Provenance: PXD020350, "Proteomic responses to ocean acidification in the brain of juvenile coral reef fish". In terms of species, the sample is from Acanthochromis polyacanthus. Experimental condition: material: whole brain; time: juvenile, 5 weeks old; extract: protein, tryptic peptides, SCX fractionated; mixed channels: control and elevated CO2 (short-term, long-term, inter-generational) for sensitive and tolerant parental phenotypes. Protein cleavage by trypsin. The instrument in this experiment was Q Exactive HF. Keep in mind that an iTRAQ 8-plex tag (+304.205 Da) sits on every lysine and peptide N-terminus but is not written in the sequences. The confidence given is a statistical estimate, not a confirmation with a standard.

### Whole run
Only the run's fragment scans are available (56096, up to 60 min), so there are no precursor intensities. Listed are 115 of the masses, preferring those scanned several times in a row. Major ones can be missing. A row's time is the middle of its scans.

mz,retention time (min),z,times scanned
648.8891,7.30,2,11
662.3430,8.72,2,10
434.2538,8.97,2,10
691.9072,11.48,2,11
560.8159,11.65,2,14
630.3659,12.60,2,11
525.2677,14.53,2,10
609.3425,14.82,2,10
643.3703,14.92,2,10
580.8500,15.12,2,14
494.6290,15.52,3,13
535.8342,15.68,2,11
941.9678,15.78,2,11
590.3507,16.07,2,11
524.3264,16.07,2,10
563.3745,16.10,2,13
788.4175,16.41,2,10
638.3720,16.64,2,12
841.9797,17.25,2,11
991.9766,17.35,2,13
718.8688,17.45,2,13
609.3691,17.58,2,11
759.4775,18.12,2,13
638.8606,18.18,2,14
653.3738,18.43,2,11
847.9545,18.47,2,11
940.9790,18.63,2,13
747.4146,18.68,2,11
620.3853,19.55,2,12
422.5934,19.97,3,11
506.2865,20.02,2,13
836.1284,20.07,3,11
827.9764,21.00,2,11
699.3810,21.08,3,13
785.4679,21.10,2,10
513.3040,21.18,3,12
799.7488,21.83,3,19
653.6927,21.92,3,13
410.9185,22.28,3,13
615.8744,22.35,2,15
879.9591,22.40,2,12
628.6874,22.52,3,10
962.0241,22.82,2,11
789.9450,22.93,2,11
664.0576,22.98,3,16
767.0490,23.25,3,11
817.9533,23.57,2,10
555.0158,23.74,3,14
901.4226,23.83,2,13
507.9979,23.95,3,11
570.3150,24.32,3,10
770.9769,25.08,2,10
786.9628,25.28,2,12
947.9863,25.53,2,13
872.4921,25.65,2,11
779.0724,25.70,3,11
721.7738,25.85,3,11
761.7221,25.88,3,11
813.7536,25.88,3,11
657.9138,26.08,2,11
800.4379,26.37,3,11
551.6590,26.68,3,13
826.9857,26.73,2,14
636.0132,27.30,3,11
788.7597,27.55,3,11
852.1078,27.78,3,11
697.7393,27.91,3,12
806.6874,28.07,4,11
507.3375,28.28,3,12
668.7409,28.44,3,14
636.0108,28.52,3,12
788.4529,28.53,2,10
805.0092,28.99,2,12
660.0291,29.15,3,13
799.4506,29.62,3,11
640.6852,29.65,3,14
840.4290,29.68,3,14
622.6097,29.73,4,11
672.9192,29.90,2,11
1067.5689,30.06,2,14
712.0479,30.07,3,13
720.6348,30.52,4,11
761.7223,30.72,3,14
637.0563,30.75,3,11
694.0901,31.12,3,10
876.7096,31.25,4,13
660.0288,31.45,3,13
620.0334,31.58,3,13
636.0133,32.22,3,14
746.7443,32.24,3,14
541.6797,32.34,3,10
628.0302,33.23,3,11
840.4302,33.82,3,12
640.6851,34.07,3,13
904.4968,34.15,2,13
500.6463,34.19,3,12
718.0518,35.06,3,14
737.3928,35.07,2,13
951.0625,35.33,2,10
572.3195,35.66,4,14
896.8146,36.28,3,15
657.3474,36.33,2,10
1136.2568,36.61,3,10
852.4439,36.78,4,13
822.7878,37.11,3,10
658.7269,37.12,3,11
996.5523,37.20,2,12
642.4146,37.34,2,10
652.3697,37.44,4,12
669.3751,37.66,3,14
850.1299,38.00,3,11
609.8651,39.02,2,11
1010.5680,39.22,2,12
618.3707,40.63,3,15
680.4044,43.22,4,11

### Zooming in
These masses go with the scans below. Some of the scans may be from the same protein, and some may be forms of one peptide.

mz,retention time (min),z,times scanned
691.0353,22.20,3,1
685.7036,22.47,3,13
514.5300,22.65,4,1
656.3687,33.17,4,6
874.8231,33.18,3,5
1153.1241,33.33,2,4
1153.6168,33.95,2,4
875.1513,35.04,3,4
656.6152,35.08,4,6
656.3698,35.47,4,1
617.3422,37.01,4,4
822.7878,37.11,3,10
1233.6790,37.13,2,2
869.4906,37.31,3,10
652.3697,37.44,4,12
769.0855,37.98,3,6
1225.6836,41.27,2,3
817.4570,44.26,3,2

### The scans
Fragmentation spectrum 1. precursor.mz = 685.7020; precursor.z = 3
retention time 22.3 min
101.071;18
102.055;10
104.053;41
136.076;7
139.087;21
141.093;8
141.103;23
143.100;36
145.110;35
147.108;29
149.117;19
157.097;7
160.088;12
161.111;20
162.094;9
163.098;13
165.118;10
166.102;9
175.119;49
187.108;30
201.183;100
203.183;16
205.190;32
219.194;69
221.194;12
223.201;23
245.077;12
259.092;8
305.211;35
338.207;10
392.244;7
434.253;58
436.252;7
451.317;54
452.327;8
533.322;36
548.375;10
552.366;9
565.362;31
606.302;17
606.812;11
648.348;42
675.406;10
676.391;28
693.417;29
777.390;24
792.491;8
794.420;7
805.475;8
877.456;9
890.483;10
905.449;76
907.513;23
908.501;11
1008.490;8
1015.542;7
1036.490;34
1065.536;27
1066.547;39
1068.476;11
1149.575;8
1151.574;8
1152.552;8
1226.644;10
Assignment: EVDEQMLNVQNK
Certainty: firm, 99%
Fragment matches: imm. Q = 101.071, imm. E = 102.055, imm. M = 104.053, cleaved tag = 305.211, b1+ = 434.253, y1+ = 451.317, b2+ = 533.322, y2+ = 565.362, b3+ = 648.348, y3-H2O+ = 675.406, y3-NH3+ = 676.391, y3+ = 693.417, b4+ = 777.390, y4+ = 792.491, a5+ = 877.456, b5+ = 905.449, a6+ = 1008.490, b6+ = 1036.490, b7+ = 1149.575

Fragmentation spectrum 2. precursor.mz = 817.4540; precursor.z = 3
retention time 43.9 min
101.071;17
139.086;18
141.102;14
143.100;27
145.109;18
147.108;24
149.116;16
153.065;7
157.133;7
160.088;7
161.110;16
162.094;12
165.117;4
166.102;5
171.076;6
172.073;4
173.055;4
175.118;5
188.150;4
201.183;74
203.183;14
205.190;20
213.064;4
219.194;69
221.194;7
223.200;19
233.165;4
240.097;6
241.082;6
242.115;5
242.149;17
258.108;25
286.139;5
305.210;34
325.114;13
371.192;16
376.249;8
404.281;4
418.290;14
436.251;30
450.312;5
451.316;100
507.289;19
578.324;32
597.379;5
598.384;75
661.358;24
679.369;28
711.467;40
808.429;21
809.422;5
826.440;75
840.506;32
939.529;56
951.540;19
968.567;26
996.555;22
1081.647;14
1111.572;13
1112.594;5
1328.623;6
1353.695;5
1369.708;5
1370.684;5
Assignment: MAATFIGNSTAIQELFK
Certainty: firm, 99%
Fragment matches: imm. Q = 101.071, int(GN) = 172.073, int(QE-H2O) = 240.097, int(IQ) = 242.149, int(QE) = 258.108, cleaved tag = 305.210, int(IQE) = 371.192, b1+ = 436.251, y1+ = 451.316, b2+ = 507.289, b3+ = 578.324, y2+ = 598.384, b4-H2O+ = 661.358, b4+ = 679.369, y3+ = 711.467, b5-H2O+ = 808.429, b5+ = 826.440, y4+ = 840.506, b6+ = 939.529, y5-NH3+ = 951.540, y5+ = 968.567, y6+ = 1081.647, b11+ = 1369.708

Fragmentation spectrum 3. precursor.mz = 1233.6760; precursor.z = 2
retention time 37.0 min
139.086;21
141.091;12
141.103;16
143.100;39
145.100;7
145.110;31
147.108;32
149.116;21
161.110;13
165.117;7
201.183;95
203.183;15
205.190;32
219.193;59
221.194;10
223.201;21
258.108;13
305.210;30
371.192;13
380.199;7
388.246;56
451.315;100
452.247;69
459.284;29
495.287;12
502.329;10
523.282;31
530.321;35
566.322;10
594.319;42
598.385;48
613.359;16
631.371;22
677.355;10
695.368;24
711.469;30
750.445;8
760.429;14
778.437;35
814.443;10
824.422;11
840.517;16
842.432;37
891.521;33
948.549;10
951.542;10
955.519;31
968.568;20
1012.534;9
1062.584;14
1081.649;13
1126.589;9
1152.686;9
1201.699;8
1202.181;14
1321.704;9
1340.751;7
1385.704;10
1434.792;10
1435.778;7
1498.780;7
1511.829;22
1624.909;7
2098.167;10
Compared with scan 2, the neutral mass is about 16.00 Da heavier. Recurring here: scan 2's y1+, y2+, y3+, y4+, y5+ and y6+. Shifted by that mass: scan 2's b1+ to 452.247, b2+ to 523.282, b3+ to 594.319, b4+ to 695.368, b5+ to 842.432.
Assignment: M(ox)AATFIGNSTAIQELFK
Certainty: firm, 99%
Fragment matches: int(QE) = 258.108, cleaved tag = 305.210, int(IQE) = 371.192, y1+ = 451.315, b1+ = 452.247, b2-CH4SO+ = 459.284, a2+ = 495.287, b2+ = 523.282, b3-CH4SO+ = 530.321, a3+ = 566.322, b3+ = 594.319, y2+ = 598.385, b4-CH4SO+ = 631.371, b4-H2O+ = 677.355, b4+ = 695.368, y3+ = 711.469, b5-CH4SO+ = 778.437, a5+ = 814.443, b5-H2O+ = 824.422, y4+ = 840.517, b5+ = 842.432, b6-CH4SO+ = 891.521, y5-NH3+ = 951.542, b6+ = 955.519, y5+ = 968.568, b7+ = 1012.534, b8-CH4SO+ = 1062.584, y6+ = 1081.649, b8+ = 1126.589, y7+ = 1152.686, b11-CH4SO+ = 1321.704, y9+ = 1340.751, b11+ = 1385.704, b12+ = 1498.780, y11+ = 1511.829, y12+ = 1624.909

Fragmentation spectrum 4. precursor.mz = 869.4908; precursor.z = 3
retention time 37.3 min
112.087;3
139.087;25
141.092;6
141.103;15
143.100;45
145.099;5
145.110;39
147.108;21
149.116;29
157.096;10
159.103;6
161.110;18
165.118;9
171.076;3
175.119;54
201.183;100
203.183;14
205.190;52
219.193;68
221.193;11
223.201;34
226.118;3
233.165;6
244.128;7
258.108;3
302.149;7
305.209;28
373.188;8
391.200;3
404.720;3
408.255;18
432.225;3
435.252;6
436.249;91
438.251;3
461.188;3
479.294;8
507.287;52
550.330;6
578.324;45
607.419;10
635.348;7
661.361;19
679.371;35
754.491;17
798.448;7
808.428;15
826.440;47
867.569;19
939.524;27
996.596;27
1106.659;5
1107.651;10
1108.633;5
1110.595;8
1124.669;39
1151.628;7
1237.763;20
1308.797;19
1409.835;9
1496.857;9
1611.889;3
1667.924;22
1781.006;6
Relative to scan 2, the neutral mass is about 156.11 Da heavier. Shared peaks include scan 2's b1+, b2+, b3+, b4+, b5+ and b6+. Shifted by that mass: scan 2's y1+ to 607.419 (y2+ here), y2+ to 754.491 (y3+ here), y3+ to 867.569 (y4+ here), y4+ to 996.596 (y5+ here), y5+ to 1124.669 (y6+ here).
Assignment: MAATFIGNSTAIQELFKR
Certainty: firm, 99%
Fragment matches: imm. R-NH3 = 112.087, y1+ = 175.119, int(AAT-H2O) = 226.118, int(AAT) = 244.128, int(QE) = 258.108, cleaved tag = 305.209, a1+ = 408.255, int(FIGN) = 432.225, b1+ = 436.249, a2+ = 479.294, b2+ = 507.287, a3+ = 550.330, b3+ = 578.324, y2+ = 607.419, b4-H2O+ = 661.361, b4+ = 679.371, y3+ = 754.491, a5+ = 798.448, b5-H2O+ = 808.428, b5+ = 826.440, y4+ = 867.569, b6+ = 939.524, y5+ = 996.596, y6-H2O+ = 1106.659, y6-NH3+ = 1107.651, b8+ = 1110.595, y6+ = 1124.669, y7+ = 1237.763, y8+ = 1308.797, y9+ = 1409.835, y10+ = 1496.857, y12+ = 1667.924, y13+ = 1781.006

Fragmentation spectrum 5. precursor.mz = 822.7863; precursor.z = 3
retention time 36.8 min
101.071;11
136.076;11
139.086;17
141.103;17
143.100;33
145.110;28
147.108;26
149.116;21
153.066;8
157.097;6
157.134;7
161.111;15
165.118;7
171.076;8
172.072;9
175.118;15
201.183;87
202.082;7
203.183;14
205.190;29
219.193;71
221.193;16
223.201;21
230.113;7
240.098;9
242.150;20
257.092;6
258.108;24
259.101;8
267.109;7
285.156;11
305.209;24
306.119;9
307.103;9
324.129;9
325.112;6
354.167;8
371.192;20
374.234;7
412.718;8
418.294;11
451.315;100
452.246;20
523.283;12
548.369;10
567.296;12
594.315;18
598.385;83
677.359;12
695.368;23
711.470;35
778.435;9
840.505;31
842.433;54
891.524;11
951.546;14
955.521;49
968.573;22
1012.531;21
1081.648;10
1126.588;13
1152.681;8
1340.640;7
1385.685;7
The same neutral mass as scan 3, at another charge and at about the same time. Recurring here: that scan's b11+, y1+, y2+, y3+, y4+, y5+, y6+ and y7+.
Assignment: M(ox)AATFIGNSTAIQELFK
Certainty: firm, 99%
Fragment matches: imm. Q = 101.071, int(GN) = 172.072, int(NS) = 202.082, int(QE-CO) = 230.113, int(QE-H2O) = 240.098, int(IQ) = 242.150, int(QE) = 258.108, int(GNS) = 259.101, int(IGN) = 285.156, cleaved tag = 305.209, int(IQE) = 371.192, y1+ = 451.315, b1+ = 452.246, b2+ = 523.283, b3+ = 594.315, y2+ = 598.385, b4-H2O+ = 677.359, b4+ = 695.368, y3+ = 711.470, b5-CH4SO+ = 778.435, y4+ = 840.505, b5+ = 842.433, b6-CH4SO+ = 891.524, y5-NH3+ = 951.546, b6+ = 955.521, y5+ = 968.573, b7+ = 1012.531, y6+ = 1081.648, b8+ = 1126.588, y7+ = 1152.681, b11+ = 1385.685

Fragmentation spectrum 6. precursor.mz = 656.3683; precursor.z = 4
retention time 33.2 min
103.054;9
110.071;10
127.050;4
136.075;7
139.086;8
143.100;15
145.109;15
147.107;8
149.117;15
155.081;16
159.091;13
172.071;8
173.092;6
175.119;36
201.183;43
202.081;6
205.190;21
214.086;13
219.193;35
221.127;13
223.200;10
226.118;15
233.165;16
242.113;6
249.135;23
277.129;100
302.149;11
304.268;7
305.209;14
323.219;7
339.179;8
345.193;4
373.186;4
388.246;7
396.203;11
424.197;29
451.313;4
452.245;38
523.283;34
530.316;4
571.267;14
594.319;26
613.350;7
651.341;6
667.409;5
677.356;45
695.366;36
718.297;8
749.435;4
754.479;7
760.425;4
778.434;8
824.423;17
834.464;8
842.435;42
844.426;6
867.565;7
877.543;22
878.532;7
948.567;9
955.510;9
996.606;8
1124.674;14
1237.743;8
Against scan 4, the neutral mass is about 15.99 Da heavier. Recurring here: that scan's y1+, y3+, y4+, y5+, y6+ and y7+. Moved by the same mass: that scan's b1+ to 452.245, b2+ to 523.283, b3+ to 594.319, b4+ to 695.366, b5+ to 842.435.
Assignment: M(ox)AATFIGNSTAIQELFKR
Certainty: firm, 99%
Fragment matches: y1+ = 175.119, cleaved tag = 305.209, b1+ = 452.245, b2+ = 523.283, b3+ = 594.319, b4-H2O+ = 677.356, b4+ = 695.366, y3+ = 754.479, b5-CH4SO+ = 778.434, b5-H2O+ = 824.423, y12++ = 834.464, b5+ = 842.435, y4+ = 867.565, b6+ = 955.510, y5+ = 996.606, y6+ = 1124.674, y7+ = 1237.743

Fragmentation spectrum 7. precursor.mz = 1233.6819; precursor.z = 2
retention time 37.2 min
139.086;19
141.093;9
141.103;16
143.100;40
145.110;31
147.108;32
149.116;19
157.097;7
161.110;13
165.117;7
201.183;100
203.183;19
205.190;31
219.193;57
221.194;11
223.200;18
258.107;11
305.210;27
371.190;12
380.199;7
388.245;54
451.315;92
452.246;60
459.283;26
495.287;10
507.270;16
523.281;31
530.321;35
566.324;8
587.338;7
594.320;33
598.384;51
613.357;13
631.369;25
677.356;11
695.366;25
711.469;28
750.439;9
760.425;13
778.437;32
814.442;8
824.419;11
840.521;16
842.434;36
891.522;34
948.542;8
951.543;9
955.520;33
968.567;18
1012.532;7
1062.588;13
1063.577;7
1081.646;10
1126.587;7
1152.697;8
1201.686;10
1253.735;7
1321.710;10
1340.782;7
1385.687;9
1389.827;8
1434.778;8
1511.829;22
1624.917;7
The same precursor as scan 3 and at about the same time. The peaks in common include that scan's y2+, y3+, y4+, y5+, y6+, y7+, y11+ and y12+.
Assignment: M(ox)AATFIGNSTAIQELFK
Certainty: firm, 99%
Fragment matches: int(QE) = 258.107, cleaved tag = 305.210, int(IQE) = 371.190, y1+ = 451.315, b1+ = 452.246, b2-CH4SO+ = 459.283, a2+ = 495.287, b2+ = 523.281, b3-CH4SO+ = 530.321, a3+ = 566.324, b3+ = 594.320, y2+ = 598.384, b4-CH4SO+ = 631.369, b4-H2O+ = 677.356, b4+ = 695.366, y3+ = 711.469, b5-CH4SO+ = 778.437, a5+ = 814.442, b5-H2O+ = 824.419, y4+ = 840.521, b5+ = 842.434, b6-CH4SO+ = 891.522, b7-CH4SO+ = 948.542, y5-NH3+ = 951.543, b6+ = 955.520, y5+ = 968.567, b7+ = 1012.532, b8-CH4SO+ = 1062.588, y6+ = 1081.646, b8+ = 1126.587, y7+ = 1152.697, y8+ = 1253.735, y9+ = 1340.782, b11+ = 1385.687, b12-CH4SO+ = 1434.778, y11+ = 1511.829, y12+ = 1624.917

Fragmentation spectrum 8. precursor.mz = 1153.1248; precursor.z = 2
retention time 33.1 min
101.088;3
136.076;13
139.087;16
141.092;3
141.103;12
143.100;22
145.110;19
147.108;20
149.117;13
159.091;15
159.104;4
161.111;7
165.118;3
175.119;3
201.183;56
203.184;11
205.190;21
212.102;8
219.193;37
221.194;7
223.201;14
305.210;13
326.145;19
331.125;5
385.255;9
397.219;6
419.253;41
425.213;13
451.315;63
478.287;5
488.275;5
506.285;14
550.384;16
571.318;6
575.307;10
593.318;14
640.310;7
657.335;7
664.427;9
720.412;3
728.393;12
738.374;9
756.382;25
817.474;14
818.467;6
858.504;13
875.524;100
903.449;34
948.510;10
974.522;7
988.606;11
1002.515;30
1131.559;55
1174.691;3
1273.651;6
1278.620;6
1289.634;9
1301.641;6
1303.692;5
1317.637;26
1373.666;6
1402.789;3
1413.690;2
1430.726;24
Assignment: NSSYFVEWIPNNVK
Certainty: firm, 99%
Fragment matches: imm. Y = 136.076, imm. W = 159.091, int(PN) = 212.102, cleaved tag = 305.210, int(PNN) = 326.145, int(WIP) = 397.219, b1+ = 419.253, int(PNNV) = 425.213, y1+ = 451.315, a2+ = 478.287, b2-H2O+ = 488.275, b2+ = 506.285, y2+ = 550.384, b3-H2O+ = 575.307, b3+ = 593.318, y3+ = 664.427, b4-H2O+ = 738.374, b4+ = 756.382, y5-NH3+ = 858.504, y5+ = 875.524, b5+ = 903.449, a6+ = 974.522, y6+ = 988.606, b6+ = 1002.515, b7+ = 1131.559, y7+ = 1174.691, a8+ = 1289.634, b8+ = 1317.637, y9+ = 1402.789, b9-NH3+ = 1413.690, b9+ = 1430.726

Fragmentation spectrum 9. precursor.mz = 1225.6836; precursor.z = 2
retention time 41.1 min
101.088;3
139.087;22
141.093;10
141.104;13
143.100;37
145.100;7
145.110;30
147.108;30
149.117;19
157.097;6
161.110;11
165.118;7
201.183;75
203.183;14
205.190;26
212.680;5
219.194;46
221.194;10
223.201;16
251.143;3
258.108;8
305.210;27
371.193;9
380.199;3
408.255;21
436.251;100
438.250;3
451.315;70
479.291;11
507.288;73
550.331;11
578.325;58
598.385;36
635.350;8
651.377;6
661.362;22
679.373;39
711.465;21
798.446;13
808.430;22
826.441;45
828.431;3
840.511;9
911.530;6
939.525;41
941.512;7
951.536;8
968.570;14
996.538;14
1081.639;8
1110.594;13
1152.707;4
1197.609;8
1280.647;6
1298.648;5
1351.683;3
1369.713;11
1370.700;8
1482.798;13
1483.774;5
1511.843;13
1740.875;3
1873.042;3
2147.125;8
The same neutral mass as scan 2, in a different charge state, but 3 min earlier. Shared peaks include scan 2's b6+, b11+, y1+, y2+, y3+, y4+, y5+ and y6+.
Assignment: MAATFIGNSTAIQELFK
Certainty: firm, 99%
Fragment matches: int(QE) = 258.108, cleaved tag = 305.210, int(IQE) = 371.193, a1+ = 408.255, b1+ = 436.251, y1+ = 451.315, a2+ = 479.291, b2+ = 507.288, a3+ = 550.331, b3+ = 578.325, y2+ = 598.385, a4+ = 651.377, b4-H2O+ = 661.362, b4+ = 679.373, y3+ = 711.465, a5+ = 798.446, b5-H2O+ = 808.430, b5+ = 826.441, y4+ = 840.511, a6+ = 911.530, b6+ = 939.525, y5-NH3+ = 951.536, y5+ = 968.570, b7+ = 996.538, y6+ = 1081.639, b8+ = 1110.594, y7+ = 1152.707, b9+ = 1197.609, b10-H2O+ = 1280.647, b10+ = 1298.648, b11-H2O+ = 1351.683, b11+ = 1369.713, b12+ = 1482.798, y11+ = 1511.843, y14+ = 1873.042

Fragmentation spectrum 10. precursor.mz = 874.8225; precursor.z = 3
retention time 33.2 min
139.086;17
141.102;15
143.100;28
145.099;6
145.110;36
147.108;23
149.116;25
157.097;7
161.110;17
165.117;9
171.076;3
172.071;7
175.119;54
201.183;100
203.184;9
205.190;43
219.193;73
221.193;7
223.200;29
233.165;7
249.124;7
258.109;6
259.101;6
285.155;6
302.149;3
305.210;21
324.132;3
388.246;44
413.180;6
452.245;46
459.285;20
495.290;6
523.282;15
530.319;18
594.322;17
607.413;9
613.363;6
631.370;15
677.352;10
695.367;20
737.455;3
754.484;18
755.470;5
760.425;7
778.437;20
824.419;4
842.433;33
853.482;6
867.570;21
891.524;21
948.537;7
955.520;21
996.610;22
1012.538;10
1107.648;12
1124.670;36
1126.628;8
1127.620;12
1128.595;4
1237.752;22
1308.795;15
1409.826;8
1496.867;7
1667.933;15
Same neutral mass as scan 6, in a different charge state and at about the same time. The peaks in common include scan 6's b5+, b6+, y1+, y3+, y4+, y5+, y6+ and y7+.
Assignment: M(ox)AATFIGNSTAIQELFKR
Certainty: firm, 99%
Fragment matches: y1+ = 175.119, int(GNS) = 259.101, int(IGN) = 285.155, cleaved tag = 305.210, b1+ = 452.245, b2-CH4SO+ = 459.285, a2+ = 495.290, b2+ = 523.282, b3-CH4SO+ = 530.319, b3+ = 594.322, y2+ = 607.413, b4-CH4SO+ = 631.370, b4-H2O+ = 677.352, b4+ = 695.367, y3-NH3+ = 737.455, y3+ = 754.484, b5-CH4SO+ = 778.437, b5-H2O+ = 824.419, b5+ = 842.433, parent-CH4SO+++ = 853.482, y4+ = 867.570, b6-CH4SO+ = 891.524, b7-CH4SO+ = 948.537, b6+ = 955.520, y5+ = 996.610, b7+ = 1012.538, y6-NH3+ = 1107.648, y6+ = 1124.670, y7+ = 1237.752, y8+ = 1308.795, y9+ = 1409.826, y10+ = 1496.867, y12+ = 1667.933

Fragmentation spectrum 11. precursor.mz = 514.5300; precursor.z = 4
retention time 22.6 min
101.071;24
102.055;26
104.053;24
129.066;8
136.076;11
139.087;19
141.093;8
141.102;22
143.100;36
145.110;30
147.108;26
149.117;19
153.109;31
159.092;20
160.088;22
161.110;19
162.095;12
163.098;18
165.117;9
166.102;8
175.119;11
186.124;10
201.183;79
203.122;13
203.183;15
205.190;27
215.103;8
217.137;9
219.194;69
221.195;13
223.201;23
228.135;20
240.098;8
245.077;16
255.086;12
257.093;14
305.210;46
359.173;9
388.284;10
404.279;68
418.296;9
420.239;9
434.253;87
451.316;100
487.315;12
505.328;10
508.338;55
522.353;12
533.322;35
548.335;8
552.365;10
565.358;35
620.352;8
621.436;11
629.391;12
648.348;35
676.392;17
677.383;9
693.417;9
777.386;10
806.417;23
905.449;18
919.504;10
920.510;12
The same neutral mass as scan 1, in a different charge state and at about the same time. The peaks in common include scan 1's b1+, b2+, b3+, b4+, b5+, y1+, y2+ and y3+.
Assignment: EVDEQMLNVQNK
Certainty: firm, 99%
Fragment matches: imm. Q = 101.071, imm. E = 102.055, imm. M = 104.053, cleaved tag = 305.210, int(MLN) = 359.173, b1+ = 434.253, y1+ = 451.316, a2+ = 505.328, b2+ = 533.322, y2-NH3+ = 548.335, y2+ = 565.358, a3+ = 620.352, b3+ = 648.348, y3-NH3+ = 676.392, y3+ = 693.417, b4+ = 777.386, b5+ = 905.449

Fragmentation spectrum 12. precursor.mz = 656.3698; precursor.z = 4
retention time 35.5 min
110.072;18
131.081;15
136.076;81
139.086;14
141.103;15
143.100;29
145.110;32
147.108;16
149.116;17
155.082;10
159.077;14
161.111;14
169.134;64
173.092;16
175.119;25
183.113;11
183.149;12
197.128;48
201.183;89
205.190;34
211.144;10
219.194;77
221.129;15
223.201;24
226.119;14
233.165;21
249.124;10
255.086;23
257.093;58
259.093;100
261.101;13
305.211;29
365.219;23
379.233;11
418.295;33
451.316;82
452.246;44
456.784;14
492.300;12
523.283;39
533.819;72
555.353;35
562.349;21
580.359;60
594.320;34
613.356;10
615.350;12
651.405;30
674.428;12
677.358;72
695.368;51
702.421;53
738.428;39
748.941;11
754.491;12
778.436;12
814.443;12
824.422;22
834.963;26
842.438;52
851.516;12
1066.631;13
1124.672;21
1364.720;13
The same neutral mass as scan 10, in a different charge state, but 2 min later. The peaks in common include scan 10's b1+, b2+, b3+, b4+, b5+, y1+, y3+ and y6+.
Assignment: M(ox)AATFIGNSTAIQELFKR
Certainty: firm, 99%
Fragment matches: y1+ = 175.119, cleaved tag = 305.211, b1+ = 452.246, b2+ = 523.283, b3+ = 594.320, b4-H2O+ = 677.358, b4+ = 695.368, y10++ = 748.941, y3+ = 754.491, b5-CH4SO+ = 778.436, a5+ = 814.443, b5-H2O+ = 824.422, b5+ = 842.438, y6+ = 1124.672

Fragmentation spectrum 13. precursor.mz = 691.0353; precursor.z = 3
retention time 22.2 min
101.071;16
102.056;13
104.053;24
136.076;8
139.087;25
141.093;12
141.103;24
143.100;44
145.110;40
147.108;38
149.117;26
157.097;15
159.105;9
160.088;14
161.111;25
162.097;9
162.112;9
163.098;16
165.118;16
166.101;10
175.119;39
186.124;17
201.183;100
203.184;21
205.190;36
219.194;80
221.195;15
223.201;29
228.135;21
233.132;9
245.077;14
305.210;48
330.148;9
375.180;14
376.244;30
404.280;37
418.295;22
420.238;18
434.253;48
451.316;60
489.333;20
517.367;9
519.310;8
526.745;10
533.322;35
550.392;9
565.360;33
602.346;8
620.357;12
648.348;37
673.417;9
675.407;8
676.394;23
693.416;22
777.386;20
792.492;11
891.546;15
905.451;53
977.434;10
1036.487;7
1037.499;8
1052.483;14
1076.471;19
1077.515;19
Relative to scan 11, this peptide measures about 15.99 Da heavier. The peaks in common include that scan's b1+, b2+, b3+, b4+, b5+, y1+, y2+ and y3+.
Assignment: EVDEQM(ox)LNVQNK
Certainty: firm, 99%
Fragment matches: imm. Q = 101.071, imm. E = 102.056, imm. M = 104.053, cleaved tag = 305.210, b1+ = 434.253, y1+ = 451.316, b2+ = 533.322, y2+ = 565.360, a3+ = 620.357, b3+ = 648.348, y3-H2O+ = 675.407, y3-NH3+ = 676.394, y3+ = 693.416, b4+ = 777.386, y4+ = 792.492, b5+ = 905.451, b6+ = 1052.483

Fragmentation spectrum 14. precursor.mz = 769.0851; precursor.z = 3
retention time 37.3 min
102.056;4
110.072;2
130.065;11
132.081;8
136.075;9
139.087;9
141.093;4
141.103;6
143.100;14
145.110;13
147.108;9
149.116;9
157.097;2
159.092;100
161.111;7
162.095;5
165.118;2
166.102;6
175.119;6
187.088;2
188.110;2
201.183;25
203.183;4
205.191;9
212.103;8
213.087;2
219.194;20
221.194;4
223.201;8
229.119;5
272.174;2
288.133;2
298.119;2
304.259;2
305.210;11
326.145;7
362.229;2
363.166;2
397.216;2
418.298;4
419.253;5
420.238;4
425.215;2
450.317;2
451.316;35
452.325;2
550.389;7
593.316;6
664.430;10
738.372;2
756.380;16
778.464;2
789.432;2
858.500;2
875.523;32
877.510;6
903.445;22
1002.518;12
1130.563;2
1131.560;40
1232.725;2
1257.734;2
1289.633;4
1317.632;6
Same neutral mass as scan 8, in a different charge state, but 4 min later. Recurring here: scan 8's b5+, b6+, b7+, b8+, y1+, y2+, y3+ and y5+.
Assignment: NSSYFVEWIPNNVK
Certainty: firm, 99%
Fragment matches: imm. E = 102.056, imm. Y = 136.075, imm. W = 159.092, int(PN) = 212.103, int(VE) = 229.119, cleaved tag = 305.210, int(PNN) = 326.145, b1+ = 419.253, int(PNNV) = 425.215, y1+ = 451.316, y2+ = 550.389, b3+ = 593.316, y3+ = 664.430, b4-H2O+ = 738.372, b4+ = 756.380, y4+ = 778.464, y5-NH3+ = 858.500, y5+ = 875.523, b5+ = 903.445, b6+ = 1002.518, b7+ = 1131.560, a8+ = 1289.633, b8+ = 1317.632

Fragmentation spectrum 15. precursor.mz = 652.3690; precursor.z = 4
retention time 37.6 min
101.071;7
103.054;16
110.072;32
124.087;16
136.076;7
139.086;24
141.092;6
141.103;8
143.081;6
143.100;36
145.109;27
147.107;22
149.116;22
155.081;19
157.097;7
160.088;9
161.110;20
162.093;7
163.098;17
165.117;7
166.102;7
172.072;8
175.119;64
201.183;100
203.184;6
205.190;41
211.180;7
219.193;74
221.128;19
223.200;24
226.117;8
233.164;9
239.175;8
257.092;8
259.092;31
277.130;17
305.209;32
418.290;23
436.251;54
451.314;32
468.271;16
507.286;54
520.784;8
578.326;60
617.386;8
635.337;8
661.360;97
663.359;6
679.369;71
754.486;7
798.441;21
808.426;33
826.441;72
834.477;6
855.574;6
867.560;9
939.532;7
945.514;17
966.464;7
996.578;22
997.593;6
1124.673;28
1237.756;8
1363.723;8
The same neutral mass as scan 4, in a different charge state and at about the same time. Shared peaks include that scan's b4+, b5+, b6+, y1+, y3+, y4+, y6+ and y7+.
Assignment: MAATFIGNSTAIQELFKR
Certainty: firm, 99%
Fragment matches: imm. Q = 101.071, y1+ = 175.119, b1+ = 436.251, b2+ = 507.286, b3+ = 578.326, b4-H2O+ = 661.360, b4+ = 679.369, y3+ = 754.486, b5-H2O+ = 808.426, b5+ = 826.441, y12++ = 834.477, y4+ = 867.560, b6+ = 939.532, y6+ = 1124.673, y7+ = 1237.756

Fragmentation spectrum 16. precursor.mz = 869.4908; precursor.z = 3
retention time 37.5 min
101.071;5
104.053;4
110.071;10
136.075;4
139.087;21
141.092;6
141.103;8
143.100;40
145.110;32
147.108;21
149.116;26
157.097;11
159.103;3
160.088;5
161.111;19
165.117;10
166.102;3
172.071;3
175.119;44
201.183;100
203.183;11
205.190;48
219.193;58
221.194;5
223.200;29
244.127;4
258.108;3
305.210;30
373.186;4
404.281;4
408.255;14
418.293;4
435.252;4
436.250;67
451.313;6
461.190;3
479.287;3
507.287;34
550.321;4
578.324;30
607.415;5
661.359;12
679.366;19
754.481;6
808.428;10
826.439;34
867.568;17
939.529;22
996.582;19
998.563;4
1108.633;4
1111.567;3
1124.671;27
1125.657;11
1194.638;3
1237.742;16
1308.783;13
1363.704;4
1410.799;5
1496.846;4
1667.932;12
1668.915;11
Same precursor as scan 4 and at about the same time. The peaks in common include scan 4's y2+, y3+, y4+, y6+, y7+, y8+, y10+ and y12+.
Assignment: MAATFIGNSTAIQELFKR
Certainty: firm, 99%
Fragment matches: imm. Q = 101.071, imm. M = 104.053, y1+ = 175.119, int(AAT) = 244.127, cleaved tag = 305.210, a1+ = 408.255, b1+ = 436.250, a2+ = 479.287, b2+ = 507.287, a3+ = 550.321, b3+ = 578.324, y2+ = 607.415, b4-H2O+ = 661.359, b4+ = 679.366, y3+ = 754.481, b5-H2O+ = 808.428, b5+ = 826.439, y4+ = 867.568, b6+ = 939.529, y6+ = 1124.671, y7+ = 1237.742, y8+ = 1308.783, y10+ = 1496.846, y12+ = 1667.932

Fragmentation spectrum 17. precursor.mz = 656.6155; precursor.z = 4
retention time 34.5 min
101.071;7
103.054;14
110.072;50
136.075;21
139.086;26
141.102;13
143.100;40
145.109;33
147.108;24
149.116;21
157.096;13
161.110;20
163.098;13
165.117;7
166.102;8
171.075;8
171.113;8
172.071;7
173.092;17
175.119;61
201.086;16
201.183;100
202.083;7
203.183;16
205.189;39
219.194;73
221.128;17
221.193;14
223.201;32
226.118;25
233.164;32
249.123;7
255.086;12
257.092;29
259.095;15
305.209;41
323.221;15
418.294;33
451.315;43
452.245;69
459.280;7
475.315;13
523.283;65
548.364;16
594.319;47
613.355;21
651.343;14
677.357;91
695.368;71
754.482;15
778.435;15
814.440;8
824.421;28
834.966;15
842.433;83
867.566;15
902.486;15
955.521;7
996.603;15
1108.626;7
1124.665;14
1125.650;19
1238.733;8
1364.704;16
Against scan 12, the neutral mass is about 0.98 Da heavier. Shared peaks include scan 12's b1+, b2+, b3+, b4+, b5+, y1+ and y3+. Shifted by that mass: that scan's y6+ to 1125.650.
Assignment: M(ox)AATFIGNSTAIQ(deam)ELFKR
Certainty: good, 90%
Alternatives: M(ox)AATFIGN(deam)STAIQELFKR (speculative, 5%)
Fragment matches, taking the likeliest candidate: y1+ = 175.119, cleaved tag = 305.209, b1+ = 452.245, b2-CH4SO+ = 459.280, b2+ = 523.283, b3+ = 594.319, b4-H2O+ = 677.357, b4+ = 695.368, y3+ = 754.482, b5-CH4SO+ = 778.435, a5+ = 814.440, b5-H2O+ = 824.421, y12++ = 834.966, b5+ = 842.433, y4+ = 867.566, b6+ = 955.521, y5+ = 996.603, y6-NH3+ = 1108.626, y6+ = 1125.650, y7+ = 1238.733

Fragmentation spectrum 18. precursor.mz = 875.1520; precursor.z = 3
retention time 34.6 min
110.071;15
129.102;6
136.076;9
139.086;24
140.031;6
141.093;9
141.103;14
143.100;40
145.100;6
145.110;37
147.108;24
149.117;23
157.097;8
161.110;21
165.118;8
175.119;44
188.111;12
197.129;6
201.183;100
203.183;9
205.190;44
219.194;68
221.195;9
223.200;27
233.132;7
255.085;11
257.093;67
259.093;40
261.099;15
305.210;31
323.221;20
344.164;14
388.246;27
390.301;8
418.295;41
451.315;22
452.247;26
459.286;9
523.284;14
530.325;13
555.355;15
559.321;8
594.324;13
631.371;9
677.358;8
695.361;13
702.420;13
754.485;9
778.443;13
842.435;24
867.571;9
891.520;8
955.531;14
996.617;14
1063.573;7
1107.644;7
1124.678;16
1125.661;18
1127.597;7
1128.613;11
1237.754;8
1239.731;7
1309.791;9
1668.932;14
The same neutral mass as scan 17, in a different charge state and at about the same time. A modification may sit on another residue here, which would move the fragments between the two sites. Shared peaks include that scan's b3+, b4+, b5+, b6+, y1+, y3+, y4+ and y5+.
Assignment: M(ox)AATFIGN(deam)STAIQELFKR
Certainty: tentative, 60%
Alternatives: M(ox)AATFIGNSTAIQ(deam)ELFKR (speculative, 25%)
Fragment matches, taking the likeliest candidate: y1+ = 175.119, cleaved tag = 305.210, b1+ = 452.247, b2-CH4SO+ = 459.286, b2+ = 523.284, b3-CH4SO+ = 530.325, b3+ = 594.324, b4-CH4SO+ = 631.371, b4-H2O+ = 677.358, b4+ = 695.361, y3+ = 754.485, b5-CH4SO+ = 778.443, b5+ = 842.435, y4+ = 867.571, y13++ = 891.520, b6+ = 955.531, y5+ = 996.617, b8-CH4SO+ = 1063.573, y6-NH3+ = 1107.644, y6+ = 1124.678, y7+ = 1237.754, y12+ = 1668.932

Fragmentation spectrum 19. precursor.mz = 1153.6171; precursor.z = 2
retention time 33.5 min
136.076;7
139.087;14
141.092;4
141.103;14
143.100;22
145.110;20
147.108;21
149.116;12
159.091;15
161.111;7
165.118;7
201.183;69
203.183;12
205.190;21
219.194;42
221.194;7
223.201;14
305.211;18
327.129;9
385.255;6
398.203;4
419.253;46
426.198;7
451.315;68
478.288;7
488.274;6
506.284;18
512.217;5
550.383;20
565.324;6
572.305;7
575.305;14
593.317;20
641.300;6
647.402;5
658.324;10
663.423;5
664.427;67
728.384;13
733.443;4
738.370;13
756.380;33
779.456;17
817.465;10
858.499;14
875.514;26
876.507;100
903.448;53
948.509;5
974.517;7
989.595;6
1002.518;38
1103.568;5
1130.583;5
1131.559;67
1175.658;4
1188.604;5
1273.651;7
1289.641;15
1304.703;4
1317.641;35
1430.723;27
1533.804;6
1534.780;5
Compared with scan 8, this peptide measures about 0.98 Da heavier. Recurring here: that scan's b5+, b6+, b7+, b8+, b9+, y1+, y2+ and y3+. Shifted by that mass: scan 8's y5+ to 876.507, y6+ to 989.595, y7+ to 1175.658.
Assignment: NSSYFVEWIPN(deam)NVK
Certainty: firm, 99%
Fragment matches: imm. Y = 136.076, imm. W = 159.091, cleaved tag = 305.211, int(PN(deam)N) = 327.129, b1+ = 419.253, int(PN(deam)NV) = 426.198, y1+ = 451.315, a2+ = 478.288, b2-H2O+ = 488.274, b2+ = 506.284, y2+ = 550.383, a3+ = 565.324, b3-H2O+ = 575.305, b3+ = 593.317, y3-NH3+ = 647.402, y3+ = 664.427, a4+ = 728.384, b4-H2O+ = 738.370, b4+ = 756.380, y4+ = 779.456, y5+ = 876.507, b5+ = 903.448, a6+ = 974.517, y6+ = 989.595, b6+ = 1002.518, a7+ = 1103.568, b7+ = 1131.559, y7+ = 1175.658, a8+ = 1289.641, y8+ = 1304.703, b8+ = 1317.641, b9+ = 1430.723, y10-NH3+ = 1533.804

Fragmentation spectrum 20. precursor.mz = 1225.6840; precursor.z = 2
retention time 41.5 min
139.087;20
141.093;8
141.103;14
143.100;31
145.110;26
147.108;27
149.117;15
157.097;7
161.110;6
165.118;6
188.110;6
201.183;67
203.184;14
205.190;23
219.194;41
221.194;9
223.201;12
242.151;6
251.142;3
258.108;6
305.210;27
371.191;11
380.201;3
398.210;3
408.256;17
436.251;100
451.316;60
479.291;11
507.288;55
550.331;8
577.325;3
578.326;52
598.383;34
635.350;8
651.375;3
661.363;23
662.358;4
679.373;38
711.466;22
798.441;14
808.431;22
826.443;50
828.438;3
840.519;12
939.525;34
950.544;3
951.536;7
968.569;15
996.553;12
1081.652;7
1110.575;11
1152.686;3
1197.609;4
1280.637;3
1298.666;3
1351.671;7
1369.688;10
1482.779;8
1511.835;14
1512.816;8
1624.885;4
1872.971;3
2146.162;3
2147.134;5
The same precursor as scan 9 and at about the same time. Shared peaks include that scan's y1+, y2+, y3+, y4+, y5+, y6+, y7+ and y11+.
Assignment: MAATFIGNSTAIQELFK
Certainty: firm, 99%
Fragment matches: int(IQ) = 242.151, int(QE) = 258.108, cleaved tag = 305.210, int(IQE) = 371.191, a1+ = 408.256, b1+ = 436.251, y1+ = 451.316, a2+ = 479.291, b2+ = 507.288, a3+ = 550.331, b3+ = 578.326, y2+ = 598.383, a4+ = 651.375, b4-H2O+ = 661.363, b4+ = 679.373, y3+ = 711.466, a5+ = 798.441, b5-H2O+ = 808.431, b5+ = 826.443, y4+ = 840.519, b6+ = 939.525, y5-NH3+ = 951.536, y5+ = 968.569, b7+ = 996.553, y6+ = 1081.652, b8+ = 1110.575, y7+ = 1152.686, b9+ = 1197.609, b10+ = 1298.666, b11+ = 1369.688, b12+ = 1482.779, y11+ = 1511.835

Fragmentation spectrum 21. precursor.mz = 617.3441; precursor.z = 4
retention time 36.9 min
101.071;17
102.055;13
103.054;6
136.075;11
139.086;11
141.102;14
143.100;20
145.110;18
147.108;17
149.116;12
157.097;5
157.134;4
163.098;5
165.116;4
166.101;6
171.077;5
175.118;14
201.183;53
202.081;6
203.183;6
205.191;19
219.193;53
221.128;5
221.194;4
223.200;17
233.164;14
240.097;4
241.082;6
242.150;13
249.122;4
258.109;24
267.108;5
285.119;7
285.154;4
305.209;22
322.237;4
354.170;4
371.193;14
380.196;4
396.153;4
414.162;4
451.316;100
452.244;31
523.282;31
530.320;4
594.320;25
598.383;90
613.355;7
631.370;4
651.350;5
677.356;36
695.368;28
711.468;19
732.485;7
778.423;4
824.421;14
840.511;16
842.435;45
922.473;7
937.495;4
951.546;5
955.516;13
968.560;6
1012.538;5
The same neutral mass as scan 7, at another charge and at about the same time. Recurring here: that scan's b5+, b6+, b7+, y1+, y2+, y3+, y4+ and y5+.
Assignment: M(ox)AATFIGNSTAIQELFK
Certainty: firm, 99%
Fragment matches: imm. Q = 101.071, imm. E = 102.055, int(NS) = 202.081, int(TF-CO) = 221.128, int(QE-H2O) = 240.097, int(IQ) = 242.150, int(TF) = 249.122, int(QE) = 258.109, int(IGN) = 285.154, cleaved tag = 305.209, int(IQE) = 371.193, y1+ = 451.316, b1+ = 452.244, b2+ = 523.282, b3-CH4SO+ = 530.320, b3+ = 594.320, y2+ = 598.383, b4-CH4SO+ = 631.370, b4-H2O+ = 677.356, b4+ = 695.368, y3+ = 711.468, b5-H2O+ = 824.421, y4+ = 840.511, b5+ = 842.435, y5-NH3+ = 951.546, b6+ = 955.516, y5+ = 968.560, b7+ = 1012.538

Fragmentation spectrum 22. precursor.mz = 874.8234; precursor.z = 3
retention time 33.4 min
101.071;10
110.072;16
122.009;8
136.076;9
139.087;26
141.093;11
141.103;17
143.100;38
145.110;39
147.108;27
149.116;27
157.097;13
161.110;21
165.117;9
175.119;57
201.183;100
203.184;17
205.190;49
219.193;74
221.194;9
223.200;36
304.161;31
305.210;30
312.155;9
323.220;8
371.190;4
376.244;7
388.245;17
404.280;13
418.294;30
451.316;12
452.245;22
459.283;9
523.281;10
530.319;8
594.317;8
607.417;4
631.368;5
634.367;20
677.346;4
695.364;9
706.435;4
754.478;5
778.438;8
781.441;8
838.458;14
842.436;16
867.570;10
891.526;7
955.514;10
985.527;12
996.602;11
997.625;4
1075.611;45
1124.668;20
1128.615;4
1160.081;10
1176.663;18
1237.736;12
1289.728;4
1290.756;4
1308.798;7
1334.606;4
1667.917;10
Same neutral mass as scan 12, at another charge, but 2 min earlier. Shared peaks include scan 12's b1+, b2+, b3+, b4+, b5+, y1+, y3+ and y6+.
Assignment: M(ox)AATFIGNSTAIQELFKR
Certainty: firm, 99%
Fragment matches: imm. Q = 101.071, y1+ = 175.119, cleaved tag = 305.210, b1+ = 452.245, b2-CH4SO+ = 459.283, b2+ = 523.281, b3-CH4SO+ = 530.319, b3+ = 594.317, y2+ = 607.417, b4-CH4SO+ = 631.368, b4-H2O+ = 677.346, b4+ = 695.364, y3+ = 754.478, b5-CH4SO+ = 778.438, b5+ = 842.436, y4+ = 867.570, b6+ = 955.514, y5+ = 996.602, y6+ = 1124.668, y7+ = 1237.736, y8-H2O+ = 1290.756, y8+ = 1308.798, y12+ = 1667.917

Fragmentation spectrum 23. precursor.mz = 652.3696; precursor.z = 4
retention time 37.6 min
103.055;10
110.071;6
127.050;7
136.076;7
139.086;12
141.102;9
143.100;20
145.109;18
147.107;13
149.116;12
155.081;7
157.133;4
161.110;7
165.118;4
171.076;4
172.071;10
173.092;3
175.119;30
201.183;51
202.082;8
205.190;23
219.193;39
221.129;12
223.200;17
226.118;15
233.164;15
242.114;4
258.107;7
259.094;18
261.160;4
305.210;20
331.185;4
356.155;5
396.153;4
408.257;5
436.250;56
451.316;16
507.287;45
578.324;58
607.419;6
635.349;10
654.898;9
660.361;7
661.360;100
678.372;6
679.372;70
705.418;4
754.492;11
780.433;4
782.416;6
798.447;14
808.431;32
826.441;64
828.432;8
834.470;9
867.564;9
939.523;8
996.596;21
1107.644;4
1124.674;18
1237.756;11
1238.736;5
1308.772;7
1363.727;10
The same neutral mass as scan 4, in a different charge state and at about the same time. Recurring here: scan 4's y1+, y2+, y3+, y4+, y5+, y6+, y7+ and y8+.
Assignment: MAATFIGNSTAIQELFKR
Certainty: firm, 99%
Fragment matches: int(AT-H2O) = 155.081, int(GN) = 172.071, int(AT) = 173.092, y1+ = 175.119, int(NS) = 202.082, int(FI-CO) = 233.164, int(QE) = 258.107, int(FI) = 261.160, cleaved tag = 305.210, a1+ = 408.257, b1+ = 436.250, b2+ = 507.287, b3+ = 578.324, y2+ = 607.419, y8++ = 654.898, b4-H2O+ = 661.360, b4+ = 679.372, y9++ = 705.418, y3+ = 754.492, a5+ = 798.447, b5-H2O+ = 808.431, b5+ = 826.441, y12++ = 834.470, y4+ = 867.564, b6+ = 939.523, y5+ = 996.596, y6-NH3+ = 1107.644, y6+ = 1124.674, y7+ = 1237.756, y8+ = 1308.772

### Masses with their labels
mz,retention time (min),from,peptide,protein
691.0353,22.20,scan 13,EVDEQM(ox)LNVQNK,Tubulin beta chain (A0A3Q1GG69)
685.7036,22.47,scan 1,EVDEQMLNVQNK,Tubulin beta chain (A0A3Q1GG69)
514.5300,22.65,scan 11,EVDEQMLNVQNK,Tubulin beta chain (A0A3Q1GG69)
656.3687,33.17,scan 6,M(ox)AATFIGNSTAIQELFKR,Tubulin beta chain (A0A3Q1GG69)
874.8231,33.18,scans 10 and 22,M(ox)AATFIGNSTAIQELFKR,Tubulin beta chain (A0A3Q1GG69)
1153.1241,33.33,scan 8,NSSYFVEWIPNNVK,Tubulin beta chain (A0A3Q1GG69)
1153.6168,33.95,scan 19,NSSYFVEWIPN(deam)NVK,Tubulin beta chain (A0A3Q1GG69)
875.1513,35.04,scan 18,M(ox)AATFIGN(deam)STAIQELFKR (site uncertain),Tubulin beta chain (A0A3Q1GG69)
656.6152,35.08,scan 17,M(ox)AATFIGNSTAIQ(deam)ELFKR (site uncertain),Tubulin beta chain (A0A3Q1GG69)
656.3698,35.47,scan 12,M(ox)AATFIGNSTAIQELFKR,Tubulin beta chain (A0A3Q1GG69)
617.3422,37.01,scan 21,M(ox)AATFIGNSTAIQELFK,Tubulin beta chain (A0A3Q1GG69)
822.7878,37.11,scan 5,M(ox)AATFIGNSTAIQELFK,Tubulin beta chain (A0A3Q1GG69)
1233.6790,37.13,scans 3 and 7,M(ox)AATFIGNSTAIQELFK,Tubulin beta chain (A0A3Q1GG69)
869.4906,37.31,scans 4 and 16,MAATFIGNSTAIQELFKR,Tubulin beta chain (A0A3Q1GG69)
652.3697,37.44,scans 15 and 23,MAATFIGNSTAIQELFKR,Tubulin beta chain (A0A3Q1GG69)
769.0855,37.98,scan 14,NSSYFVEWIPNNVK,Tubulin beta chain (A0A3Q1GG69)
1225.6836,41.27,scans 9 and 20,MAATFIGNSTAIQELFK,Tubulin beta chain (A0A3Q1GG69)
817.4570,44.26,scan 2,MAATFIGNSTAIQELFK,Tubulin beta chain (A0A3Q1GG69)

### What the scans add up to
- Scans 1, 2, 3, 4, 5, 6, 7, 8, 9, 10, 11, 12, 13, 14, 15, 16, 17, 18, 19, 20, 21, 22 and 23: 4 peptides of Tubulin beta chain (A0A3Q1GG69). These scans cover residues 325-350 and 363-380 of its 445 residues.